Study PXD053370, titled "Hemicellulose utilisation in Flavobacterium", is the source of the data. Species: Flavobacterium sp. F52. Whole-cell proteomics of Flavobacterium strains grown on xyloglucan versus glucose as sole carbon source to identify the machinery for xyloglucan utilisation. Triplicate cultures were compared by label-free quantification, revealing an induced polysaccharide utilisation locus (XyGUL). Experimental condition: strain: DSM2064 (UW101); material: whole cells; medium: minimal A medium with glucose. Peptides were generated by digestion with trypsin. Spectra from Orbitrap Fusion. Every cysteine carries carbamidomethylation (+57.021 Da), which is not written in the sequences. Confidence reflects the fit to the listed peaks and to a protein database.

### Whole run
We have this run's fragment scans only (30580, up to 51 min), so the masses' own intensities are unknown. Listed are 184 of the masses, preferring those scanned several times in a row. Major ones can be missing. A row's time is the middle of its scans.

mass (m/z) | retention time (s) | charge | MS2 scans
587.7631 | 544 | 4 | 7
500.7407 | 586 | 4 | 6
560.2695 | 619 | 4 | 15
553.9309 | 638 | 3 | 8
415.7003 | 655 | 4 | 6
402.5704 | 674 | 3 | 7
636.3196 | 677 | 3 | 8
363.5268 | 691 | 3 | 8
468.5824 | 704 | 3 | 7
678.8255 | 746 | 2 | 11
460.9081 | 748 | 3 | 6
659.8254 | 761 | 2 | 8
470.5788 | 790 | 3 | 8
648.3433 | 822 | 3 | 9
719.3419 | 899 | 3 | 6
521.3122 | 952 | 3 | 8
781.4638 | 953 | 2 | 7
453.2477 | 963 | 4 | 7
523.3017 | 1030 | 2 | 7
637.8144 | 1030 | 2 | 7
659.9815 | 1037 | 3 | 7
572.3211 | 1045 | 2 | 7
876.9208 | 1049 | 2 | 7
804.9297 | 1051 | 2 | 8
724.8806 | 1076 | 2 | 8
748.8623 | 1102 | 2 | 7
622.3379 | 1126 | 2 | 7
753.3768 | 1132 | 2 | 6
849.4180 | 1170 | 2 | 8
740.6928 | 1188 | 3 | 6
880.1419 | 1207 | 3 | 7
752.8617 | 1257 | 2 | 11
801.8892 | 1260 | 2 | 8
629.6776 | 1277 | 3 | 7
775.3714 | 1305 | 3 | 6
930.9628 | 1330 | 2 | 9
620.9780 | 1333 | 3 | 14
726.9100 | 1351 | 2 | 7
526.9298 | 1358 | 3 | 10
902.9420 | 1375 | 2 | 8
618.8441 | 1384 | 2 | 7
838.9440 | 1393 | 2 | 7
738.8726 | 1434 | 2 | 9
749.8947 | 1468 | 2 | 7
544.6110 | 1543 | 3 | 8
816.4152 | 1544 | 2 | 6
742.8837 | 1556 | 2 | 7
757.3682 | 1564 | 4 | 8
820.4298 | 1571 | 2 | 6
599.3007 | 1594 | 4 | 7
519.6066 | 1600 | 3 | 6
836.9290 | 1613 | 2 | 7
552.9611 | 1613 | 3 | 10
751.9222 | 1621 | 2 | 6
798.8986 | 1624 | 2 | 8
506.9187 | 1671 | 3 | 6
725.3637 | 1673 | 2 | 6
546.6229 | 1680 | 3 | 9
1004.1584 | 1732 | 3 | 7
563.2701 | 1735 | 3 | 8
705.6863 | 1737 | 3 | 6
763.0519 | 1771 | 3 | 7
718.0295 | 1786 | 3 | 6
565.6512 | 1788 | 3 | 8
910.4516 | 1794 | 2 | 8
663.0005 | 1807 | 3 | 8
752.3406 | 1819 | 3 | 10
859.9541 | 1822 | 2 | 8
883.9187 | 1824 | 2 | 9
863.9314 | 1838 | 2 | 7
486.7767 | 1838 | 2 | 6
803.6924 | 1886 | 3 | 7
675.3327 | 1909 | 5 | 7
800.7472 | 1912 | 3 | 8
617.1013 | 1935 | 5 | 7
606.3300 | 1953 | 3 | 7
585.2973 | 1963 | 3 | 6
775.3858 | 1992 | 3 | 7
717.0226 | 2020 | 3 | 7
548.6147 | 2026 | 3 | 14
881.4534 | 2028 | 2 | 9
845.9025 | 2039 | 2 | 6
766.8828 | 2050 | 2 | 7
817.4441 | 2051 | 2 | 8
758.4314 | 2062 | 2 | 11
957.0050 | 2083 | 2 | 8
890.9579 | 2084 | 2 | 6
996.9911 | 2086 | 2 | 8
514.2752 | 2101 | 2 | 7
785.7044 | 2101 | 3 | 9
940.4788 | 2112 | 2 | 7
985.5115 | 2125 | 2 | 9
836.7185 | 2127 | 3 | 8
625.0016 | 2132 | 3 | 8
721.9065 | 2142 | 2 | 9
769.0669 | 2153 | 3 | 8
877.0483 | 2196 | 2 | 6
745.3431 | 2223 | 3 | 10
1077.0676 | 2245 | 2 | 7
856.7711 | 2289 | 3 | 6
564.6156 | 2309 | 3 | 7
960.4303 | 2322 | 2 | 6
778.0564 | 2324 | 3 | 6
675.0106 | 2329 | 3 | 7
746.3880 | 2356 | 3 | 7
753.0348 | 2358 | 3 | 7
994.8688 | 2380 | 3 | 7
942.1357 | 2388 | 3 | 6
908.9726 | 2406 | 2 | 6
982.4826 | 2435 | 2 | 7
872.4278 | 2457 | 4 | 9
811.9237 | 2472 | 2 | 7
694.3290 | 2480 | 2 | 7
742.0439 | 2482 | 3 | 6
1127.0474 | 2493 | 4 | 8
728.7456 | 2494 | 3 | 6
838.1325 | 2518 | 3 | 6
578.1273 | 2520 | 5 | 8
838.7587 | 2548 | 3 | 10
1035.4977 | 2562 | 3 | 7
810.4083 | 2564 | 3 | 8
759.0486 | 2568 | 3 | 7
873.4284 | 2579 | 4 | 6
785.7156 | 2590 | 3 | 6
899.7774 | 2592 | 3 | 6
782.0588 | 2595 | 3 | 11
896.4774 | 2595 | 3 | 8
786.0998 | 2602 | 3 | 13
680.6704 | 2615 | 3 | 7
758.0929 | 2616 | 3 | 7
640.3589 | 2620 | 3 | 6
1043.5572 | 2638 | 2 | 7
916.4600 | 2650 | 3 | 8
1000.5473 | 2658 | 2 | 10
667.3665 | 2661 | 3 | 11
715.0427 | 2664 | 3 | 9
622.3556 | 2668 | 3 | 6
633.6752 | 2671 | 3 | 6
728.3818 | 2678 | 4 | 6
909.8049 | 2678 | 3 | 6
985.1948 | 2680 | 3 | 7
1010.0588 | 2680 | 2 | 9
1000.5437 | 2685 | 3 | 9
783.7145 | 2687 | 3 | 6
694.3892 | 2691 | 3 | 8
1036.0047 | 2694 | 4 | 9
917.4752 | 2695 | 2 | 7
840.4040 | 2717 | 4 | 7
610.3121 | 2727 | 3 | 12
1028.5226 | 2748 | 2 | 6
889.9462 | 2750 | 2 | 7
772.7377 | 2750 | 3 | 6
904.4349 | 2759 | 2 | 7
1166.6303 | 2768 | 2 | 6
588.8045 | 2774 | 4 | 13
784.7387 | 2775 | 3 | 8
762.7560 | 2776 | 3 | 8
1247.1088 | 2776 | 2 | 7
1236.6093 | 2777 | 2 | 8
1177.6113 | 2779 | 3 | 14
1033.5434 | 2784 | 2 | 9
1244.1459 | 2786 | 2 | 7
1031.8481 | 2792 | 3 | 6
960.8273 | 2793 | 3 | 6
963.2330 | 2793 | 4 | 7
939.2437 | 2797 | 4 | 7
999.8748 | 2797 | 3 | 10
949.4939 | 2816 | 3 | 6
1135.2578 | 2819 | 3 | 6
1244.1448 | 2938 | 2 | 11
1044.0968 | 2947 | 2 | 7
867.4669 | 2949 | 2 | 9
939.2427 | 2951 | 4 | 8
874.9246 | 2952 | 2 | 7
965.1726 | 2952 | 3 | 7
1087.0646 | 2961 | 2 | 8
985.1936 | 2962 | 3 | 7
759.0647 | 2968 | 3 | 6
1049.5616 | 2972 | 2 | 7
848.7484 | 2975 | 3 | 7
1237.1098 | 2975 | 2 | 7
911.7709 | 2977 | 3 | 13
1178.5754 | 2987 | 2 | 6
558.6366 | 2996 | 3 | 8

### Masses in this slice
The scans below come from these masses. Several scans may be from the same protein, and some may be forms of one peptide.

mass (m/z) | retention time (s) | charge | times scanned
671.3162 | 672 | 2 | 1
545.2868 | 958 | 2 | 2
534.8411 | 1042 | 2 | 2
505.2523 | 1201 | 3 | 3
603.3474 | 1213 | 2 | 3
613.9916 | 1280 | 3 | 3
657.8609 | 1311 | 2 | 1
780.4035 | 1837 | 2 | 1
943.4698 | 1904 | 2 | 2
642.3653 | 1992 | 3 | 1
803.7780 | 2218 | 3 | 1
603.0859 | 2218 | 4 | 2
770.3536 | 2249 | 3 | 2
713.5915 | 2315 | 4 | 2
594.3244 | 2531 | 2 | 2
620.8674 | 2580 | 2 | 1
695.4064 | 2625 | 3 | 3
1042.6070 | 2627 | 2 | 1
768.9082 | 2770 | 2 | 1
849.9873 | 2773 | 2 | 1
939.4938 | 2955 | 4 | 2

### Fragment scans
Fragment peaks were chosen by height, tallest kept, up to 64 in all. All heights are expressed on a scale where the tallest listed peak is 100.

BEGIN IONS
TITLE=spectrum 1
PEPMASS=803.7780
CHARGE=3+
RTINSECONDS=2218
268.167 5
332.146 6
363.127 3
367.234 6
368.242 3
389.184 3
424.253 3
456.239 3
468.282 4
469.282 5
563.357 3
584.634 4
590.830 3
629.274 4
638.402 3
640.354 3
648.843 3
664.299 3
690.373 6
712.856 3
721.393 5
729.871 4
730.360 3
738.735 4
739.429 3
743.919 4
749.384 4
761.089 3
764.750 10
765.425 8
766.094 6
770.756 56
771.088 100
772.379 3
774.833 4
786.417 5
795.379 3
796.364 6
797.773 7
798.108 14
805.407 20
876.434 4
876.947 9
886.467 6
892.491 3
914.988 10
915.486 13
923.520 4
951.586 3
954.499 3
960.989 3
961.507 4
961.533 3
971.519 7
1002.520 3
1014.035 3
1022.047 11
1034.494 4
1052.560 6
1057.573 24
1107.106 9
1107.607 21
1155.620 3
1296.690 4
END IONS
Candidate: VPVATIGTVLYDKEGTEFTIKK
Confidence: almost certain
Peak labels: 268.167 [PVA internal], 367.234 [b4], 468.282 [b5], 563.357 [b6-H2O], 590.830 [y10++], 729.871 [y12++], 739.429 [b8], 743.919 [b14++], 770.756 [y21+++], 771.088 [y21+++ isotope], 786.417 [y13++], 797.773 [prec-H2O+++], 798.108 [prec-NH3+++], 886.467 [y15++], 914.988 [y16++], 915.486 [y16++ isotope], 923.520 [y8], 951.586 [b10], 960.989 [b18++], 971.519 [y17++], 1002.520 [b19-H2O++], 1022.047 [y18++], 1052.560 [y9], 1057.573 [y19++], 1107.106 [y20++], 1107.607 [y20++ isotope], 1155.620 [y21++]

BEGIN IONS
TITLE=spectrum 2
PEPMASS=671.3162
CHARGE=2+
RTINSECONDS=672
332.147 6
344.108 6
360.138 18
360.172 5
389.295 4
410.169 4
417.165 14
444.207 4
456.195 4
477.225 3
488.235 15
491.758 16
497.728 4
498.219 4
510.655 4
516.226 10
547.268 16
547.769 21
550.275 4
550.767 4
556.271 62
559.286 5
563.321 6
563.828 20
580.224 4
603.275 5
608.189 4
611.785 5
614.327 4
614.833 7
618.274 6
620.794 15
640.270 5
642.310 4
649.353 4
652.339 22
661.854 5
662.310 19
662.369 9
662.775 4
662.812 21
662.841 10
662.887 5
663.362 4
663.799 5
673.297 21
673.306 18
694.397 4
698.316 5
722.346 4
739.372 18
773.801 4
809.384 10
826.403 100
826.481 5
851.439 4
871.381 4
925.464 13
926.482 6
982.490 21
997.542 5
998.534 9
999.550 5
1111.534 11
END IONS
Candidate: TEEGVSSGYREK
Confidence: almost certain
Protein: Glutamate--tRNA ligase (gltX, A0ABY0LFA9, Flavobacterium anhuiense)
Peak labels: 332.147 [a3], 360.138 [b3], 417.165 [b4], 488.235 [a5], 491.758 [y9++], 498.219 [b5-H2O], 516.226 [b5], 547.268 [y10-H2O++], 547.769 [y10-H2O++ isotope], 556.271 [y10++], 611.785 [y11-H2O++], 620.794 [y11++], 652.339 [y5], 662.310 [prec-H2O++], 662.812 [prec-NH3++], 722.346 [y6-NH3], 739.372 [y6], 809.384 [y7-NH3], 826.403 [y7], 925.464 [y8], 982.490 [y9], 1111.534 [y10]

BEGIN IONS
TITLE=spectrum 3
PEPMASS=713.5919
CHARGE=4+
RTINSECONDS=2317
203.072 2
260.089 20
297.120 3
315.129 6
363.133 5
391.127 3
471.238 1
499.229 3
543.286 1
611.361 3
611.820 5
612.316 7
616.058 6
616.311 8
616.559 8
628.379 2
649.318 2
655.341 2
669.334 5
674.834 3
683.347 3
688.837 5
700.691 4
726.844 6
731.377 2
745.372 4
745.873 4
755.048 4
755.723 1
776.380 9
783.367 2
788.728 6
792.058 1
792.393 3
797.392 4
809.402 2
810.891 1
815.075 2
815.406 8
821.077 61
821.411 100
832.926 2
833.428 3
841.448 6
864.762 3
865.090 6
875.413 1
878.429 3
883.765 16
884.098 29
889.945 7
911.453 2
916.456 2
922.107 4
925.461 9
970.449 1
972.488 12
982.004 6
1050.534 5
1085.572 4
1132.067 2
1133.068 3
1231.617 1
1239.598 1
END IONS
Candidate: SDGMPTYHLANIVDDHLMETSHVIR
Confidence: almost certain
Protein: Glutamate--tRNA ligase (gltX, A0ABY0LFA9, Flavobacterium anhuiense)
Peak labels: 260.089 [b3], 363.133 [a4], 391.127 [b4], 499.229 [PTYH internal], 543.286 [y9++], 611.361 [y5], 611.820 [y10++], 612.316 [PTYHL internal], 669.334 [y11++], 683.347 [PTYHLA internal], 700.691 [y18+++], 726.844 [y12++], 755.048 [y19+++], 776.380 [y13++], 788.728 [y20+++], 821.077 [y21+++], 821.411 [y21+++ isotope], 832.926 [y14++], 833.428 [y14++ isotope], 841.448 [y7], 864.762 [y22+++], 865.090 [y22+++ isotope], 883.765 [y23+++], 884.098 [y23+++ isotope], 889.945 [y15++], 916.456 [y16-H2O++], 922.107 [y24+++], 925.461 [y16++], 972.488 [y8], 982.004 [y17++], 1050.534 [y18++], 1085.572 [y9], 1132.067 [y19++]

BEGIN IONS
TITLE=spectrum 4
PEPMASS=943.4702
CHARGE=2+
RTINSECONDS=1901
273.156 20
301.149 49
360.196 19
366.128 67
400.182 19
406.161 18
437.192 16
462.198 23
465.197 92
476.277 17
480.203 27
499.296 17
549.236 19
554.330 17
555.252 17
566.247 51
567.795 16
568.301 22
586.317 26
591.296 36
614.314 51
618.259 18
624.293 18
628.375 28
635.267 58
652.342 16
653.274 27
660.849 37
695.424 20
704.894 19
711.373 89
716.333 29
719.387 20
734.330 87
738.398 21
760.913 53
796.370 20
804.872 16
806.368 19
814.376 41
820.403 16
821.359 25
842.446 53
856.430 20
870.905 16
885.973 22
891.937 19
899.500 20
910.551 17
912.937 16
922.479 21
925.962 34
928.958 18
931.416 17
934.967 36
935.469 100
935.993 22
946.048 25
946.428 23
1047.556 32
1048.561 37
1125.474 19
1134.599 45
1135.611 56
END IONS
Candidate: SDYVTSVSQSLKDDTLK
Confidence: almost certain
Protein: GDP-mannose-dependent alpha-(1-6)-phosphatidylinositol monomannoside mannosyltransferase (pimB_2, A0AAC9GJ04, Flavobacterium anhuiense)
Peak labels: 366.128 [b3], 465.197 [b4], 476.277 [y4], 566.247 [b5], 567.795 [y10++], 568.301 [y10++ isotope], 591.296 [y5], 635.267 [b6-H2O], 652.342 [y12-NH3++], 653.274 [b6], 660.849 [y12++], 711.373 [y13++], 719.387 [y6], 734.330 [b7-H2O], 760.913 [y14++], 804.872 [b15-H2O++], 821.359 [b8-H2O], 842.446 [y15++], 934.967 [prec-NH3++], 1047.556 [y9], 1048.561 [y9 isotope], 1134.599 [y10], 1135.611 [y10 isotope]

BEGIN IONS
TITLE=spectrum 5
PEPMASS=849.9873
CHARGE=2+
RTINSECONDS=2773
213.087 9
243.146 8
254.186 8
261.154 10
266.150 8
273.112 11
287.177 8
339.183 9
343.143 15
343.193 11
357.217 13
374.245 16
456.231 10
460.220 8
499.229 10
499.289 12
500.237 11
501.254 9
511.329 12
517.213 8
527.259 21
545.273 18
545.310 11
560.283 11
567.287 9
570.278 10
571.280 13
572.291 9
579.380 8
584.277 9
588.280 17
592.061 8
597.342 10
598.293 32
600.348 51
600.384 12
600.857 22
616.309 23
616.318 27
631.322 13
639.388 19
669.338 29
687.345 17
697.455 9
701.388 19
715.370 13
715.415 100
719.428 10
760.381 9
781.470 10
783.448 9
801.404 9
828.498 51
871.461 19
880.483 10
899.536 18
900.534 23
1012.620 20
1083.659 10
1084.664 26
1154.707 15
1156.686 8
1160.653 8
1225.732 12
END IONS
Candidate: GVVSMAAALALPLMLNK
Confidence: almost certain
Protein: Monovalent cation:H+ antiporter, CPA1 family (SAMN02927916_4005, A0ABY0M1J9, Flavobacterium anhuiense)
Peak labels: 243.146 [y2-H2O], 261.154 [y2], 343.193 [b4], 357.217 [y3-NH3], 374.245 [y3], 456.231 [b5-H2O], 527.259 [b6-H2O], 545.273 [b6], 598.293 [b7-H2O], 616.309 [b7], 669.338 [b8-H2O], 687.345 [b8], 715.415 [y6], 828.498 [y7], 871.461 [b10], 899.536 [y8], 1012.620 [y9], 1083.659 [y10], 1154.707 [y11], 1225.732 [y12]

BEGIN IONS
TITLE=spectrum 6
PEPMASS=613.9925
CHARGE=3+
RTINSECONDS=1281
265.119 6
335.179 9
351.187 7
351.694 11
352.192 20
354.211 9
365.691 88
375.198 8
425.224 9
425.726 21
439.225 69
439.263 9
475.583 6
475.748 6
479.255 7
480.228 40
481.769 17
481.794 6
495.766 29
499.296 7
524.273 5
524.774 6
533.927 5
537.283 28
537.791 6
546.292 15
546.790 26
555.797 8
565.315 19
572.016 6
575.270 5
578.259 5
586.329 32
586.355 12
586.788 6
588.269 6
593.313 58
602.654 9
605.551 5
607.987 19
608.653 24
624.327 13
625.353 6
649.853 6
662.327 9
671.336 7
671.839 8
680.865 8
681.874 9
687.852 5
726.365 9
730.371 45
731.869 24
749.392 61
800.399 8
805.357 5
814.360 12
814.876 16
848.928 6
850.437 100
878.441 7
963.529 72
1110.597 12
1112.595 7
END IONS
Candidate: RGHEIHFITYSQPVR
Confidence: almost certain
Protein: GDP-mannose-dependent alpha-(1-6)-phosphatidylinositol monomannoside mannosyltransferase (pimB_2, A0AAC9GJ04, Flavobacterium anhuiense)
Peak labels: 265.119 [TY internal], 351.187 [b3], 354.211 [y3-NH3], 365.691 [b6++], 375.198 [y6++], 425.726 [y7++], 439.225 [b7++], 480.228 [b4], 495.766 [b8++], 499.296 [y4], 537.283 [b9-H2O++], 546.292 [b9++], 546.790 [y9-H2O++], 555.797 [y9++], 565.315 [a5], 586.329 [y5], 593.313 [b5], 607.987 [prec-H2O+++], 624.327 [y10++], 662.327 [b11-H2O++], 671.336 [b11++], 671.839 [b11++ isotope], 680.865 [y11++], 726.365 [b12-H2O++], 730.371 [b6], 749.392 [y6], 850.437 [y7], 963.529 [y8], 1110.597 [y9]

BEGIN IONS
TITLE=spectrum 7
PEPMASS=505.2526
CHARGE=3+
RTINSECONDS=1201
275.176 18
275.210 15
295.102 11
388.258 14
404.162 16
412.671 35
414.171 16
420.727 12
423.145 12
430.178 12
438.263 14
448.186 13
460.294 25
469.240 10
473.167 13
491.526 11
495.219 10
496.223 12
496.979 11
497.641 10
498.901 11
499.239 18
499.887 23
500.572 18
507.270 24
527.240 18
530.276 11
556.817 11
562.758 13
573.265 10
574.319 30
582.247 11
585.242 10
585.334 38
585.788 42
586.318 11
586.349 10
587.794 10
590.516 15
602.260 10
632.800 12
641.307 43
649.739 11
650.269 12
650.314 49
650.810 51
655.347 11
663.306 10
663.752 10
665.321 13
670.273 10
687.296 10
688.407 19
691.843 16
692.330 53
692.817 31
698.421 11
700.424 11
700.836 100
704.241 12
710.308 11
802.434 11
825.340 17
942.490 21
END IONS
Candidate: ITENNDEIFYKK
Confidence: almost certain
Peak labels: 275.210 [y2], 438.263 [y3], 585.334 [y4], 585.788 [y9++], 641.307 [y10-H2O++], 650.314 [y10++], 650.810 [y10++ isotope], 670.273 [b6-NH3], 687.296 [b6], 691.843 [y11-H2O++], 692.330 [y11-NH3++], 698.421 [y5], 700.836 [y11++], 942.490 [y7]

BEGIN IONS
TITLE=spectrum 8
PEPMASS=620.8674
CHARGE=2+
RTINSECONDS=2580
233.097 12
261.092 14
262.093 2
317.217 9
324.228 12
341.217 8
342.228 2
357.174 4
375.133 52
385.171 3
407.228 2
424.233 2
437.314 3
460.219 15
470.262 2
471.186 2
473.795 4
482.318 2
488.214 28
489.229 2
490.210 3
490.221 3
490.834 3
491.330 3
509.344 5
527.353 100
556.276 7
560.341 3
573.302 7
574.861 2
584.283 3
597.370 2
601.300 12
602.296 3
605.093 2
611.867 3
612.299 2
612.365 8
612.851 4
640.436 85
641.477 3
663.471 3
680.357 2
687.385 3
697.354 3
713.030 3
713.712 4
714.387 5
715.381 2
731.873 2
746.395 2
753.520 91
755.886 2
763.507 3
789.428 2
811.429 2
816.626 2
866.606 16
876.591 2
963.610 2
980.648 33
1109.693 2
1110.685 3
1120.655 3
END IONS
Candidate: MENLIIPLLGK
Confidence: almost certain
Peak labels: 233.097 [a2], 261.092 [b2], 317.217 [y3], 324.228 [IIP internal], 341.217 [NLI internal], 357.174 [ENL internal], 375.133 [b3], 437.314 [LIIP internal], 460.219 [a4], 470.262 [ENLI internal], 471.186 [b4-NH3], 482.318 [y9-NH3++], 488.214 [b4], 490.834 [y9++], 527.353 [y5], 573.302 [a5], 601.300 [b5], 611.867 [prec-H2O++], 640.436 [y6], 697.354 [b6-NH3], 714.387 [b6], 753.520 [y7], 811.429 [b7], 866.606 [y8], 963.610 [y9-NH3], 980.648 [y9], 1109.693 [y10]

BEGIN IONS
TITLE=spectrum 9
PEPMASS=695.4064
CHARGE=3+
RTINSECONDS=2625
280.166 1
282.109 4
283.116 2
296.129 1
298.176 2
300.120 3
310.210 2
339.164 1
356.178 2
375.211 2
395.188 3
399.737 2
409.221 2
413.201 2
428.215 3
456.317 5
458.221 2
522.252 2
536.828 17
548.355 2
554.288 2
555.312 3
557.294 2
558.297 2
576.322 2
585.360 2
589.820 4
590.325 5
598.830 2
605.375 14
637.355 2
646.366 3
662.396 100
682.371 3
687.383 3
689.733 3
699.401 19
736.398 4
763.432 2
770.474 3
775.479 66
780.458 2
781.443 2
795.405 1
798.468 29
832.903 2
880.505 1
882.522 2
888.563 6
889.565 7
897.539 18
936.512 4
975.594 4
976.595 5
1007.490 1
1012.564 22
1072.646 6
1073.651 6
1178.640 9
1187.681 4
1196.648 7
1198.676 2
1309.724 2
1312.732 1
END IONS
Candidate: KITIENVVDPSIIGGFILR
Confidence: almost certain
Peak labels: 280.166 [PSI-H2O internal], 282.109 [DPS-H2O internal], 298.176 [PSI internal], 300.120 [DPS internal], 399.737 [b7++], 413.201 [DPSI internal], 428.215 [NVVD internal], 456.317 [b4], 458.221 [TIEN internal], 536.828 [y10++], 548.355 [y4], 555.312 [b10++], 585.360 [b5], 589.820 [b11-H2O++], 590.325 [b11-H2O++ isotope], 598.830 [b11++], 605.375 [y5], 646.366 [b12-H2O++], 662.396 [y6], 682.371 [b6-NH3], 689.733 [prec-NH3+++], 699.401 [b6], 770.474 [a7], 775.479 [y7], 780.458 [b7-H2O], 781.443 [b7-NH3], 798.468 [b7], 880.505 [b8-NH3], 888.563 [y8], 889.565 [y8 isotope], 897.539 [b8], 975.594 [y9], 976.595 [y9 isotope], 1012.564 [b9], 1072.646 [y10], 1073.651 [y10 isotope], 1178.640 [b11-H2O], 1187.681 [y11], 1196.648 [b11], 1309.724 [b12]

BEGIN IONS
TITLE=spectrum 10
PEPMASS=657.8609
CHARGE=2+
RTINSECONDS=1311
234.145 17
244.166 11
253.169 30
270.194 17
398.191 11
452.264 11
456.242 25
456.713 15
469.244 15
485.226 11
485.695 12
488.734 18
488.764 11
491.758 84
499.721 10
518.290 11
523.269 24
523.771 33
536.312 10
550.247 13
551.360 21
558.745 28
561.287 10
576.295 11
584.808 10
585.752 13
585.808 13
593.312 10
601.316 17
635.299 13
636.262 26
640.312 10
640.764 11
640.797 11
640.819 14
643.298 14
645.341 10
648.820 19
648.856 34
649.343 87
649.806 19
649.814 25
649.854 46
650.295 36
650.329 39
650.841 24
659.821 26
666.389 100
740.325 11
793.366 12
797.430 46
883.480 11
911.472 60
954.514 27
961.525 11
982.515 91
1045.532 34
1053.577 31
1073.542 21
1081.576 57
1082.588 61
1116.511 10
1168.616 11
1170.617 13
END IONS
Candidate: IRPLADMNAVSK
Confidence: almost certain
Peak labels: 234.145 [y2], 253.169 [b2-NH3], 270.194 [b2], 456.242 [b8++], 491.758 [b9++], 518.290 [y5], 523.269 [y10++], 551.360 [b5], 576.295 [b11-NH3++], 584.808 [b11++], 601.316 [y11++], 648.856 [prec-H2O++], 649.343 [y6], 666.389 [b6], 797.430 [b7], 883.480 [a8], 911.472 [b8], 954.514 [a9], 982.515 [b9], 1045.532 [y10], 1053.577 [a10], 1081.576 [b10], 1082.588 [b10 isotope], 1168.616 [b11]

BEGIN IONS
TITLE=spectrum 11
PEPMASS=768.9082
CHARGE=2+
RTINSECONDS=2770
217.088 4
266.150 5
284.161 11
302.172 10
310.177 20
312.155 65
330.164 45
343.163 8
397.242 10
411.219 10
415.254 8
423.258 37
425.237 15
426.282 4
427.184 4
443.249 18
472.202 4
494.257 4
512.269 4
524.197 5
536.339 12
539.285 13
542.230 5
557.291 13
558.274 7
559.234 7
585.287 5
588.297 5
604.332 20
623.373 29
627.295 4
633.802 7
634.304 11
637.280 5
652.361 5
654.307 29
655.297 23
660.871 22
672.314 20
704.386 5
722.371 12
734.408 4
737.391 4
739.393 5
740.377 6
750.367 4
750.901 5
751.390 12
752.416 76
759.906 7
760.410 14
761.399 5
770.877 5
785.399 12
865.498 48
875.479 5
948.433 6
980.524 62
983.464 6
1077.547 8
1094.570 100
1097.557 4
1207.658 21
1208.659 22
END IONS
Candidate: ESILNDIESIIYK
Confidence: almost certain
Peak labels: 302.172 [a3], 310.177 [y2], 312.155 [b3-H2O], 330.164 [b3], 415.254 [a4], 423.258 [y3], 425.237 [b4-H2O], 443.249 [b4], 472.202 [NDIE internal], 536.339 [y4], 539.285 [b5-H2O], 557.291 [b5], 604.332 [y10++], 623.373 [y5], 652.361 [y11-NH3++], 654.307 [b6-H2O], 660.871 [y11++], 672.314 [b6], 704.386 [y12++], 734.408 [y6-H2O], 752.416 [y6], 759.906 [prec-H2O++], 760.410 [prec-H2O++ isotope], 785.399 [b7], 865.498 [y7], 980.524 [y8], 983.464 [b9-H2O], 1077.547 [y9-NH3], 1094.570 [y9], 1207.658 [y10], 1208.659 [y10 isotope]

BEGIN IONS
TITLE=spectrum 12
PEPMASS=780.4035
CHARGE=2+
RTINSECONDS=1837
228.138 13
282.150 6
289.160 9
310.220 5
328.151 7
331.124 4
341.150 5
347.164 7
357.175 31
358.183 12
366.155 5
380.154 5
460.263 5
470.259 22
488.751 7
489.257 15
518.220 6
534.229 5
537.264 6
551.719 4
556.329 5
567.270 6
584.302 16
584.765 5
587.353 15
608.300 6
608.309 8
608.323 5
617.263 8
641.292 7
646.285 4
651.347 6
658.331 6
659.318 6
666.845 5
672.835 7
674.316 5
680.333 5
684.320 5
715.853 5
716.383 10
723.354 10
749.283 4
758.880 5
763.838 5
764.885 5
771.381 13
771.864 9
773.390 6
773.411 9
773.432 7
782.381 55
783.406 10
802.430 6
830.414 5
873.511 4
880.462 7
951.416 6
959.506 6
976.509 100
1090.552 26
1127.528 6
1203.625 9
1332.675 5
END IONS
Candidate: NLELNPYEQQIAK
Confidence: almost certain
Peak labels: 228.138 [b2], 357.175 [b3], 470.259 [b4], 488.751 [y8++], 518.220 [PYEQ internal], 537.264 [y9-NH3++], 567.270 [b5-NH3], 584.302 [b5], 587.353 [y5], 646.285 [PYEQQ internal], 658.331 [y11-NH3++], 666.845 [y11++], 716.383 [y6], 976.509 [y8], 1090.552 [y9], 1203.625 [y10], 1332.675 [y11]

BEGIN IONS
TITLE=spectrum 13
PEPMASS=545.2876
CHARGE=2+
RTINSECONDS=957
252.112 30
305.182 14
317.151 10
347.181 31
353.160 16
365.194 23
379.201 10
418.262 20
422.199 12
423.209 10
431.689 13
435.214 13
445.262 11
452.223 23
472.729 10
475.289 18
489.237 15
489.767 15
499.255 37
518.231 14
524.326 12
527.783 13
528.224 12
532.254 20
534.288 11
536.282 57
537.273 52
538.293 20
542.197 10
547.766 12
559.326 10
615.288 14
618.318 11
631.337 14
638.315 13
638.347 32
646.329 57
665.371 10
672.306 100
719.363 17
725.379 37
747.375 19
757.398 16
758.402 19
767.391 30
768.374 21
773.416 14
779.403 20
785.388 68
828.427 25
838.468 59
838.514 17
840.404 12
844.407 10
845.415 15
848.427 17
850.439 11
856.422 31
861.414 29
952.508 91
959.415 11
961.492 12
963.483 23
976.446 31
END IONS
Candidate: HNLSYGLASK
Confidence: almost certain
Peak labels: 252.112 [b2], 305.182 [y3], 347.181 [b3-H2O], 365.194 [b3], 418.262 [y4], 452.223 [b4], 475.289 [y5], 536.282 [prec-H2O++], 615.288 [b5], 638.347 [y6], 672.306 [b6], 725.379 [y7], 757.398 [a7], 767.391 [b7-H2O], 768.374 [b7-NH3], 785.388 [b7], 838.468 [y8], 856.422 [b8], 952.508 [y9]

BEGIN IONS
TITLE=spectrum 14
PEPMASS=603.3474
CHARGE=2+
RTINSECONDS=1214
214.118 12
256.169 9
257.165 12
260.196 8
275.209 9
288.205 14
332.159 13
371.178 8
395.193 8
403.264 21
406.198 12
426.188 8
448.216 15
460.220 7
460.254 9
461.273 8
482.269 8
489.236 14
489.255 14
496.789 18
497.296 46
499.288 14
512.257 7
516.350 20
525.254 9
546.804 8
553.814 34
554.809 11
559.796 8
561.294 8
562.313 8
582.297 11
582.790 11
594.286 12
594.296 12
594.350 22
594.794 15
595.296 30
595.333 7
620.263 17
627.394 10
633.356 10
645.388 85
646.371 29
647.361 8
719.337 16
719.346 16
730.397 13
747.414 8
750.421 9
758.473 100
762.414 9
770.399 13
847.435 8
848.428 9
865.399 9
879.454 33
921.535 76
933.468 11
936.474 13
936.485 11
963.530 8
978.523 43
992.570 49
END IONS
Candidate: GGVAYIEIQKK
Confidence: almost certain
Peak labels: 214.118 [b3], 275.209 [y2], 403.264 [y3], 406.198 [YIE internal], 448.216 [b5], 461.273 [y7++], 496.789 [y8++], 499.288 [EIQK internal], 516.350 [y4], 645.388 [y5], 758.473 [y6], 921.535 [y7], 992.570 [y8]

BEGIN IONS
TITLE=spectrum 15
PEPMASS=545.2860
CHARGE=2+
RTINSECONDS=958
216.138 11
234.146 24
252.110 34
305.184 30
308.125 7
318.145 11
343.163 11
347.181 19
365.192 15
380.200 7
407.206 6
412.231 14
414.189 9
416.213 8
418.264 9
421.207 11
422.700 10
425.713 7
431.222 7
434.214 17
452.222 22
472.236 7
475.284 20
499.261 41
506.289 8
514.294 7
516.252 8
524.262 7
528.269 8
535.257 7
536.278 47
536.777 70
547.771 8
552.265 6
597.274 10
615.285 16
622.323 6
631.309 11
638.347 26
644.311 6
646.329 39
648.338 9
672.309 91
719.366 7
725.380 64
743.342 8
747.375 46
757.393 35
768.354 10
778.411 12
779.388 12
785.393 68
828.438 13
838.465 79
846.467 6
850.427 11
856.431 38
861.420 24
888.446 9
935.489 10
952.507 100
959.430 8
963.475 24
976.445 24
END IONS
The same precursor as scan 13 and at about the same time. Recurring here: that scan's b8, y3, y4, y5, y6, y7, y8 and y9.
Candidate: HNLSYGLASK
Confidence: almost certain
Peak labels: 216.138 [y2-H2O], 234.146 [y2], 252.110 [b2], 305.184 [y3], 308.125 [SYG internal], 347.181 [b3-H2O], 365.192 [b3], 418.264 [y4], 421.207 [LSYG internal], 434.214 [b4-H2O], 452.222 [b4], 472.236 [b9++], 475.284 [y5], 536.278 [prec-H2O++], 536.777 [prec-NH3++], 597.274 [b5-H2O], 615.285 [b5], 638.347 [y6], 644.311 [a6], 672.309 [b6], 725.380 [y7], 757.393 [a7], 768.354 [b7-NH3], 785.393 [b7], 828.438 [a8], 838.465 [y8], 856.431 [b8], 935.489 [y9-NH3], 952.507 [y9]

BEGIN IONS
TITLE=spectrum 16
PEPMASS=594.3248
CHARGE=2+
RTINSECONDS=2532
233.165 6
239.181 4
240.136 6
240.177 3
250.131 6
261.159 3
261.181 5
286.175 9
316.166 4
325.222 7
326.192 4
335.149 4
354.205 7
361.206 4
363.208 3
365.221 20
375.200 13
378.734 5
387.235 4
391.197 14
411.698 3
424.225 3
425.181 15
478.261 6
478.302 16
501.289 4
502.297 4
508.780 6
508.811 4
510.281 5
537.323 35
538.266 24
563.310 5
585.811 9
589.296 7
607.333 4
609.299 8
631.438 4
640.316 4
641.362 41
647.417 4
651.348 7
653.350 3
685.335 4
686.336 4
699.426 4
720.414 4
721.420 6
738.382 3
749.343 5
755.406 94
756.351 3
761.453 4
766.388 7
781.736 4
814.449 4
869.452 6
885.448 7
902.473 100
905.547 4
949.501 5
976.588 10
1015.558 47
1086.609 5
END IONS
Candidate: TALFNYLFAK
Confidence: almost certain
Protein: Glutamate--tRNA ligase (gltX, A0ABY0LFA9, Flavobacterium anhuiense)
Peak labels: 233.165 [LF-CO internal], 261.159 [LF internal], 286.175 [b3], 365.221 [y3], 375.200 [LFN internal], 391.197 [NYL internal], 425.181 [FNY internal], 478.302 [y4], 538.266 [LFNY internal], 585.811 [prec-NH3++], 641.362 [y5], 738.382 [y6-NH3], 755.406 [y6], 885.448 [y7-NH3], 902.473 [y7], 1015.558 [y8]

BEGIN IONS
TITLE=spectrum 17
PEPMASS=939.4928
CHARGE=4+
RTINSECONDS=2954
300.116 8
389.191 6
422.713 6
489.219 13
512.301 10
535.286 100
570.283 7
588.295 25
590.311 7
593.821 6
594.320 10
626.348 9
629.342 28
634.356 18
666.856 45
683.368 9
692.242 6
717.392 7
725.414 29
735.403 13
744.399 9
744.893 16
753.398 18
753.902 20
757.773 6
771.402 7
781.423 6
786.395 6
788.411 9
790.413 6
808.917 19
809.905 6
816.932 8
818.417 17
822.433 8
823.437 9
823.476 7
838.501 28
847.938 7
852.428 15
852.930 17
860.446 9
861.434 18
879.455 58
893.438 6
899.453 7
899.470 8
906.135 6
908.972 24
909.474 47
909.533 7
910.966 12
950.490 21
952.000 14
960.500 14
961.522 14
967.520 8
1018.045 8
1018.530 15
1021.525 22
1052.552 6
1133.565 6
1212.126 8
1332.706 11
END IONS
Candidate: unknown
Part of the spectrum fits: IIDGLNVIANYAFTESIVTSSNVPTIAAGSTVPGYAK [z=4] - 535.286 [y5], 626.348 [b6], 634.356 [y6], 725.414 [b7], 735.403 [y7], 822.433 [y8], 838.501 [b8], 879.455 [y9], 950.490 [y10], 1021.525 [y11]

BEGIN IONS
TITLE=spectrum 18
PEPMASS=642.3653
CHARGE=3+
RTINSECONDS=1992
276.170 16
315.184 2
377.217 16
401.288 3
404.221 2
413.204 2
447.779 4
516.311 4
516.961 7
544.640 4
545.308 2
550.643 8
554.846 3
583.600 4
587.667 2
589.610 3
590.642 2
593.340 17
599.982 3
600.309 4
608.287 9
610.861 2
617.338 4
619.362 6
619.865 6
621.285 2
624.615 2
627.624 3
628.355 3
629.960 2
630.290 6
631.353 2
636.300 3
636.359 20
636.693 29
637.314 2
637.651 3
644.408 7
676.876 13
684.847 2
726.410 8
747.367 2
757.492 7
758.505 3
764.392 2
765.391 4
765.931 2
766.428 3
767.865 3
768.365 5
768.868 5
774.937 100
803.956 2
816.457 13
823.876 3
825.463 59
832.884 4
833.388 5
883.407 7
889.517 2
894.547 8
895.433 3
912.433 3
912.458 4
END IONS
Candidate: FKTPVDETLHLKDIIR
Confidence: almost certain
Protein: Glutamate--tRNA ligase (gltX, A0ABY0LFA9, Flavobacterium anhuiense)
Peak labels: 276.170 [b2], 377.217 [b3], 401.288 [y3], 413.204 [TPVD internal], 447.779 [y7++], 516.311 [y4], 516.961 [y13+++], 550.643 [y14+++], 554.846 [y9++], 593.340 [y15+++], 610.861 [y10-NH3++], 619.362 [y10++], 619.865 [y10++ isotope], 636.359 [prec-H2O+++], 636.693 [prec-NH3+++], 644.408 [y5], 676.876 [y11++], 726.410 [y12++], 757.492 [y6], 765.931 [y13-H2O++], 766.428 [y13-NH3++], 774.937 [y13++], 816.457 [y14-H2O++], 825.463 [y14++], 889.517 [y15++], 894.547 [y7]

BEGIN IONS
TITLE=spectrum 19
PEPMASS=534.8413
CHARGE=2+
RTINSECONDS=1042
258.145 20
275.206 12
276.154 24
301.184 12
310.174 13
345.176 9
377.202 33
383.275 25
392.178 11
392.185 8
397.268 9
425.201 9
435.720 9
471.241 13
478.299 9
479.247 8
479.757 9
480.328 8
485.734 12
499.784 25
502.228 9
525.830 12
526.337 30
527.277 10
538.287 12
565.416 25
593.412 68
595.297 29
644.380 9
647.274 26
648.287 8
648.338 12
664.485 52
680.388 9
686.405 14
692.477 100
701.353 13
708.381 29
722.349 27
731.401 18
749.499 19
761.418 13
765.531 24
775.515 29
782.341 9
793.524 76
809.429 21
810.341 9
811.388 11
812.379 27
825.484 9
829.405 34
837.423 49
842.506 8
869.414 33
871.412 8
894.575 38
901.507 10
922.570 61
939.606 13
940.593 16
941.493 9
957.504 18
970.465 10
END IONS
Candidate: none found

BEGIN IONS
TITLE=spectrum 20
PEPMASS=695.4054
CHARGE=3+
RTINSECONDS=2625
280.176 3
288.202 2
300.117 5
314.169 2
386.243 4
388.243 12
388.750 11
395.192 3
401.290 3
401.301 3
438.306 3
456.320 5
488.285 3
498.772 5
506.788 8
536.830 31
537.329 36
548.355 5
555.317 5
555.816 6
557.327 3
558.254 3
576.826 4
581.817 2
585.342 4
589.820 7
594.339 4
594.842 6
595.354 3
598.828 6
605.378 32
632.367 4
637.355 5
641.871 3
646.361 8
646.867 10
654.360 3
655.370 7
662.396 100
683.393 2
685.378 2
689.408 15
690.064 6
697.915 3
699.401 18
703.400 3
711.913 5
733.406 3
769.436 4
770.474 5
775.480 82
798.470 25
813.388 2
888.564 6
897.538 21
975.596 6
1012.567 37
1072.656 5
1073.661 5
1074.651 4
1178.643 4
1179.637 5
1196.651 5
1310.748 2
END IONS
Same precursor as scan 9 and at about the same time. Shared peaks include that scan's y4, y5, y6, y7, y8, y9, y10 and y10++.
Candidate: KITIENVVDPSIIGGFILR
Confidence: almost certain
Peak labels: 288.202 [y2], 300.117 [DPS internal], 314.169 [VVD internal], 388.243 [y7++], 401.290 [y3], 438.306 [b4-H2O], 456.320 [b4], 506.788 [b9++], 536.830 [y10++], 537.329 [y10++ isotope], 548.355 [y4], 555.317 [b10++], 555.816 [b10++ isotope], 585.342 [y11-H2O++], 589.820 [b11-H2O++], 594.339 [y11++], 598.828 [b11++], 605.378 [y5], 646.361 [b12-H2O++], 646.867 [b12-H2O++ isotope], 655.370 [b12++], 662.396 [y6], 689.408 [prec-H2O+++], 699.401 [b6], 703.400 [b13-NH3++], 711.913 [b13++], 770.474 [a7], 775.480 [y7], 798.470 [b7], 888.564 [y8], 897.538 [b8], 975.596 [y9], 1012.567 [b9], 1072.656 [y10], 1073.661 [y10 isotope], 1178.643 [b11-H2O], 1179.637 [b11-H2O isotope], 1196.651 [b11]

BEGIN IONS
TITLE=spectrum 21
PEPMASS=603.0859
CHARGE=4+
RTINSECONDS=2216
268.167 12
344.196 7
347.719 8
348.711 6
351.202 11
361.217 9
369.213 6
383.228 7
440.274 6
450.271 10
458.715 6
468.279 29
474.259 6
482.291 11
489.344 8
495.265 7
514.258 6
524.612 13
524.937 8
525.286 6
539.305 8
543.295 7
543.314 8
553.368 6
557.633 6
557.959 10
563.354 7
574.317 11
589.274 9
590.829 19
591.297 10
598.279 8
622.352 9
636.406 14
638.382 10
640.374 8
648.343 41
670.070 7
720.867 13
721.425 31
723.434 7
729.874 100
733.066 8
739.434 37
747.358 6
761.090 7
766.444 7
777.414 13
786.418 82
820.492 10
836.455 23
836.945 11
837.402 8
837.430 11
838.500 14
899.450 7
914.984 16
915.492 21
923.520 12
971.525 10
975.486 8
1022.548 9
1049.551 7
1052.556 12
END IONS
The same neutral mass as scan 1, at another charge and at about the same time. Recurring here: scan 1's b8, y8, y9, y10++, y12++, y13++, y16++ and y17++.
Candidate: VPVATIGTVLYDKEGTEFTIKK
Confidence: almost certain
Peak labels: 369.213 [PVAT internal], 383.228 [y6++], 450.271 [b5-H2O], 468.279 [b5], 524.612 [y13+++], 557.633 [y14+++], 563.354 [b6-H2O], 590.829 [y10++], 636.406 [y5], 638.382 [b7], 648.343 [y11++], 720.867 [y12-H2O++], 721.425 [b8-H2O], 729.874 [y12++], 739.434 [b8], 777.414 [y13-H2O++], 786.418 [y13++], 820.492 [b9-H2O], 838.500 [b9], 914.984 [y16++], 915.492 [y16++ isotope], 923.520 [y8], 971.525 [y17++], 1052.556 [y9]

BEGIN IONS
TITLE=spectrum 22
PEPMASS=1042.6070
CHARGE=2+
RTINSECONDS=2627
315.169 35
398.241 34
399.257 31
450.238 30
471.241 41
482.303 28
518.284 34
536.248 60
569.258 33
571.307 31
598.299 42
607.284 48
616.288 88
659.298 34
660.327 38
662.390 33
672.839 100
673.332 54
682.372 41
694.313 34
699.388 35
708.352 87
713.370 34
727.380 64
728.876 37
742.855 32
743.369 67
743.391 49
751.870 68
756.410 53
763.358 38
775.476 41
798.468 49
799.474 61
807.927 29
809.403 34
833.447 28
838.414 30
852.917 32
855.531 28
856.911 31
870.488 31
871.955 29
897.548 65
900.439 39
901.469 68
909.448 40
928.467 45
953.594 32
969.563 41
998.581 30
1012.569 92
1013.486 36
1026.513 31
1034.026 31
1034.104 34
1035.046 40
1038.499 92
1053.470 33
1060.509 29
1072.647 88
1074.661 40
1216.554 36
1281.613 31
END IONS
The same neutral mass as scan 9, at another charge and at about the same time. The peaks in common include that scan's b7, b8, b9, y6, y7 and y10.
Candidate: KITIENVVDPSIIGGFILR
Confidence: highly likely
Peak labels: 662.390 [y6], 682.372 [b6-NH3], 775.476 [y7], 798.468 [b7], 897.548 [b8], 969.563 [y18-H2O++], 1012.569 [b9], 1034.104 [prec-NH3++], 1072.647 [y10]

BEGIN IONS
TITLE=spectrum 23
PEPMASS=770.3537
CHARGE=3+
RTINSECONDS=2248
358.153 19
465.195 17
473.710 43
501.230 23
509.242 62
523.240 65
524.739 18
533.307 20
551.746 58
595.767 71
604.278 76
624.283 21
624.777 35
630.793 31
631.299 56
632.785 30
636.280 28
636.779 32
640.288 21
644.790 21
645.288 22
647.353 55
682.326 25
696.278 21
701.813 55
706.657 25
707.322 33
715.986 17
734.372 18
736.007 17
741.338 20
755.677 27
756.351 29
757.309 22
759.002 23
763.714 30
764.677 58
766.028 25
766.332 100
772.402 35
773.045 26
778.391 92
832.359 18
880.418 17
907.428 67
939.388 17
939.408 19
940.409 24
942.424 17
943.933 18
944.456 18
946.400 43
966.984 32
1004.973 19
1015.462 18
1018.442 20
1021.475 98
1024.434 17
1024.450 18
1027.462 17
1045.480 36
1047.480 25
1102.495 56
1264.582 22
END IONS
Candidate: YIDHM(ox)VGNVGWNEMNTWVK
Confidence: almost certain
Protein: 4-hydroxyphenylpyruvate dioxygenase (NU08_1716, A0A444W166, Flavobacterium anhuiense)
Peak labels: 358.153 [GWN internal], 465.195 [b8-NH3++], 473.710 [b8++], 523.240 [b9++], 533.307 [y4], 551.746 [b10++], 595.767 [y9-NH3++], 604.278 [y9++], 624.283 [y10-NH3++], 632.785 [y10++], 636.280 [b11-NH3++], 636.779 [b11-NH3++ isotope], 644.790 [b11++], 645.288 [b11++ isotope], 647.353 [y5], 682.326 [y11++], 701.813 [b12++], 764.677 [prec-NH3+++], 766.332 [b13++], 778.391 [y6], 832.359 [b7], 907.428 [y7], 939.408 [b16++], 946.400 [b8], 1021.475 [y8], 1027.462 [b9-H2O], 1045.480 [b9], 1102.495 [b10], 1264.582 [y10]

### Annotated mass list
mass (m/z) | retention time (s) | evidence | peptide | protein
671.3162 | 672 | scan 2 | TEEGVSSGYREK | gltX
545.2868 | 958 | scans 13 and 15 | HNLSYGLASK | -
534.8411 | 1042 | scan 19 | unlabelled | -
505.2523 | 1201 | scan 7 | ITENNDEIFYKK | -
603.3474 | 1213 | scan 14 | GGVAYIEIQKK | -
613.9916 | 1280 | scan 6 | RGHEIHFITYSQPVR | GDP-mannose-dependent alpha-(1-6)-phosphatidylinositol monomannoside mannosyltransferase (A0AAC9GJ04)
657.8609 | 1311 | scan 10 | IRPLADMNAVSK | -
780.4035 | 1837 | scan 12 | NLELNPYEQQIAK | -
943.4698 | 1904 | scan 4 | SDYVTSVSQSLKDDTLK | GDP-mannose-dependent alpha-(1-6)-phosphatidylinositol monomannoside mannosyltransferase (A0AAC9GJ04)
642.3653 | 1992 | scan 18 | FKTPVDETLHLKDIIR | gltX
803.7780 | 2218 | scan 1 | VPVATIGTVLYDKEGTEFTIKK | -
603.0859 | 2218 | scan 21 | VPVATIGTVLYDKEGTEFTIKK | -
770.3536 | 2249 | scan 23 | YIDHM(ox)VGNVGWNEMNTWVK | 4-hydroxyphenylpyruvate dioxygenase (A0A444W166)
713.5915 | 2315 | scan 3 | SDGMPTYHLANIVDDHLMETSHVIR | gltX
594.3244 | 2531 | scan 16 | TALFNYLFAK | gltX
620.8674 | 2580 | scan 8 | MENLIIPLLGK | -
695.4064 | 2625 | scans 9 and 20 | KITIENVVDPSIIGGFILR | -
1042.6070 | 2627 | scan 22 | KITIENVVDPSIIGGFILR | -
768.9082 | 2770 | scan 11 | ESILNDIESIIYK | -
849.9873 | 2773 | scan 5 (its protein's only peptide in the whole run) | GVVSMAAALALPLMLNK | Monovalent cation:H+ antiporter, CPA1 family (A0ABY0M1J9) (rests on one peptide)
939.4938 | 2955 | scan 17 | unlabelled | -

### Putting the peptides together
- Scans 2, 3, 16 and 18: 4 peptides of Glutamate--tRNA ligase (gltX, A0ABY0LFA9, Flavobacterium anhuiense). These scans cover residues 31-40, 171-186, 204-228 and 287-298 of its 508 residues.
- Scans 4 and 6: 2 peptides of GDP-mannose-dependent alpha-(1-6)-phosphatidylinositol monomannoside mannosyltransferase (pimB_2, A0AAC9GJ04, Flavobacterium anhuiense). These scans cover residues 28-42 and 145-161 of its 381 residues.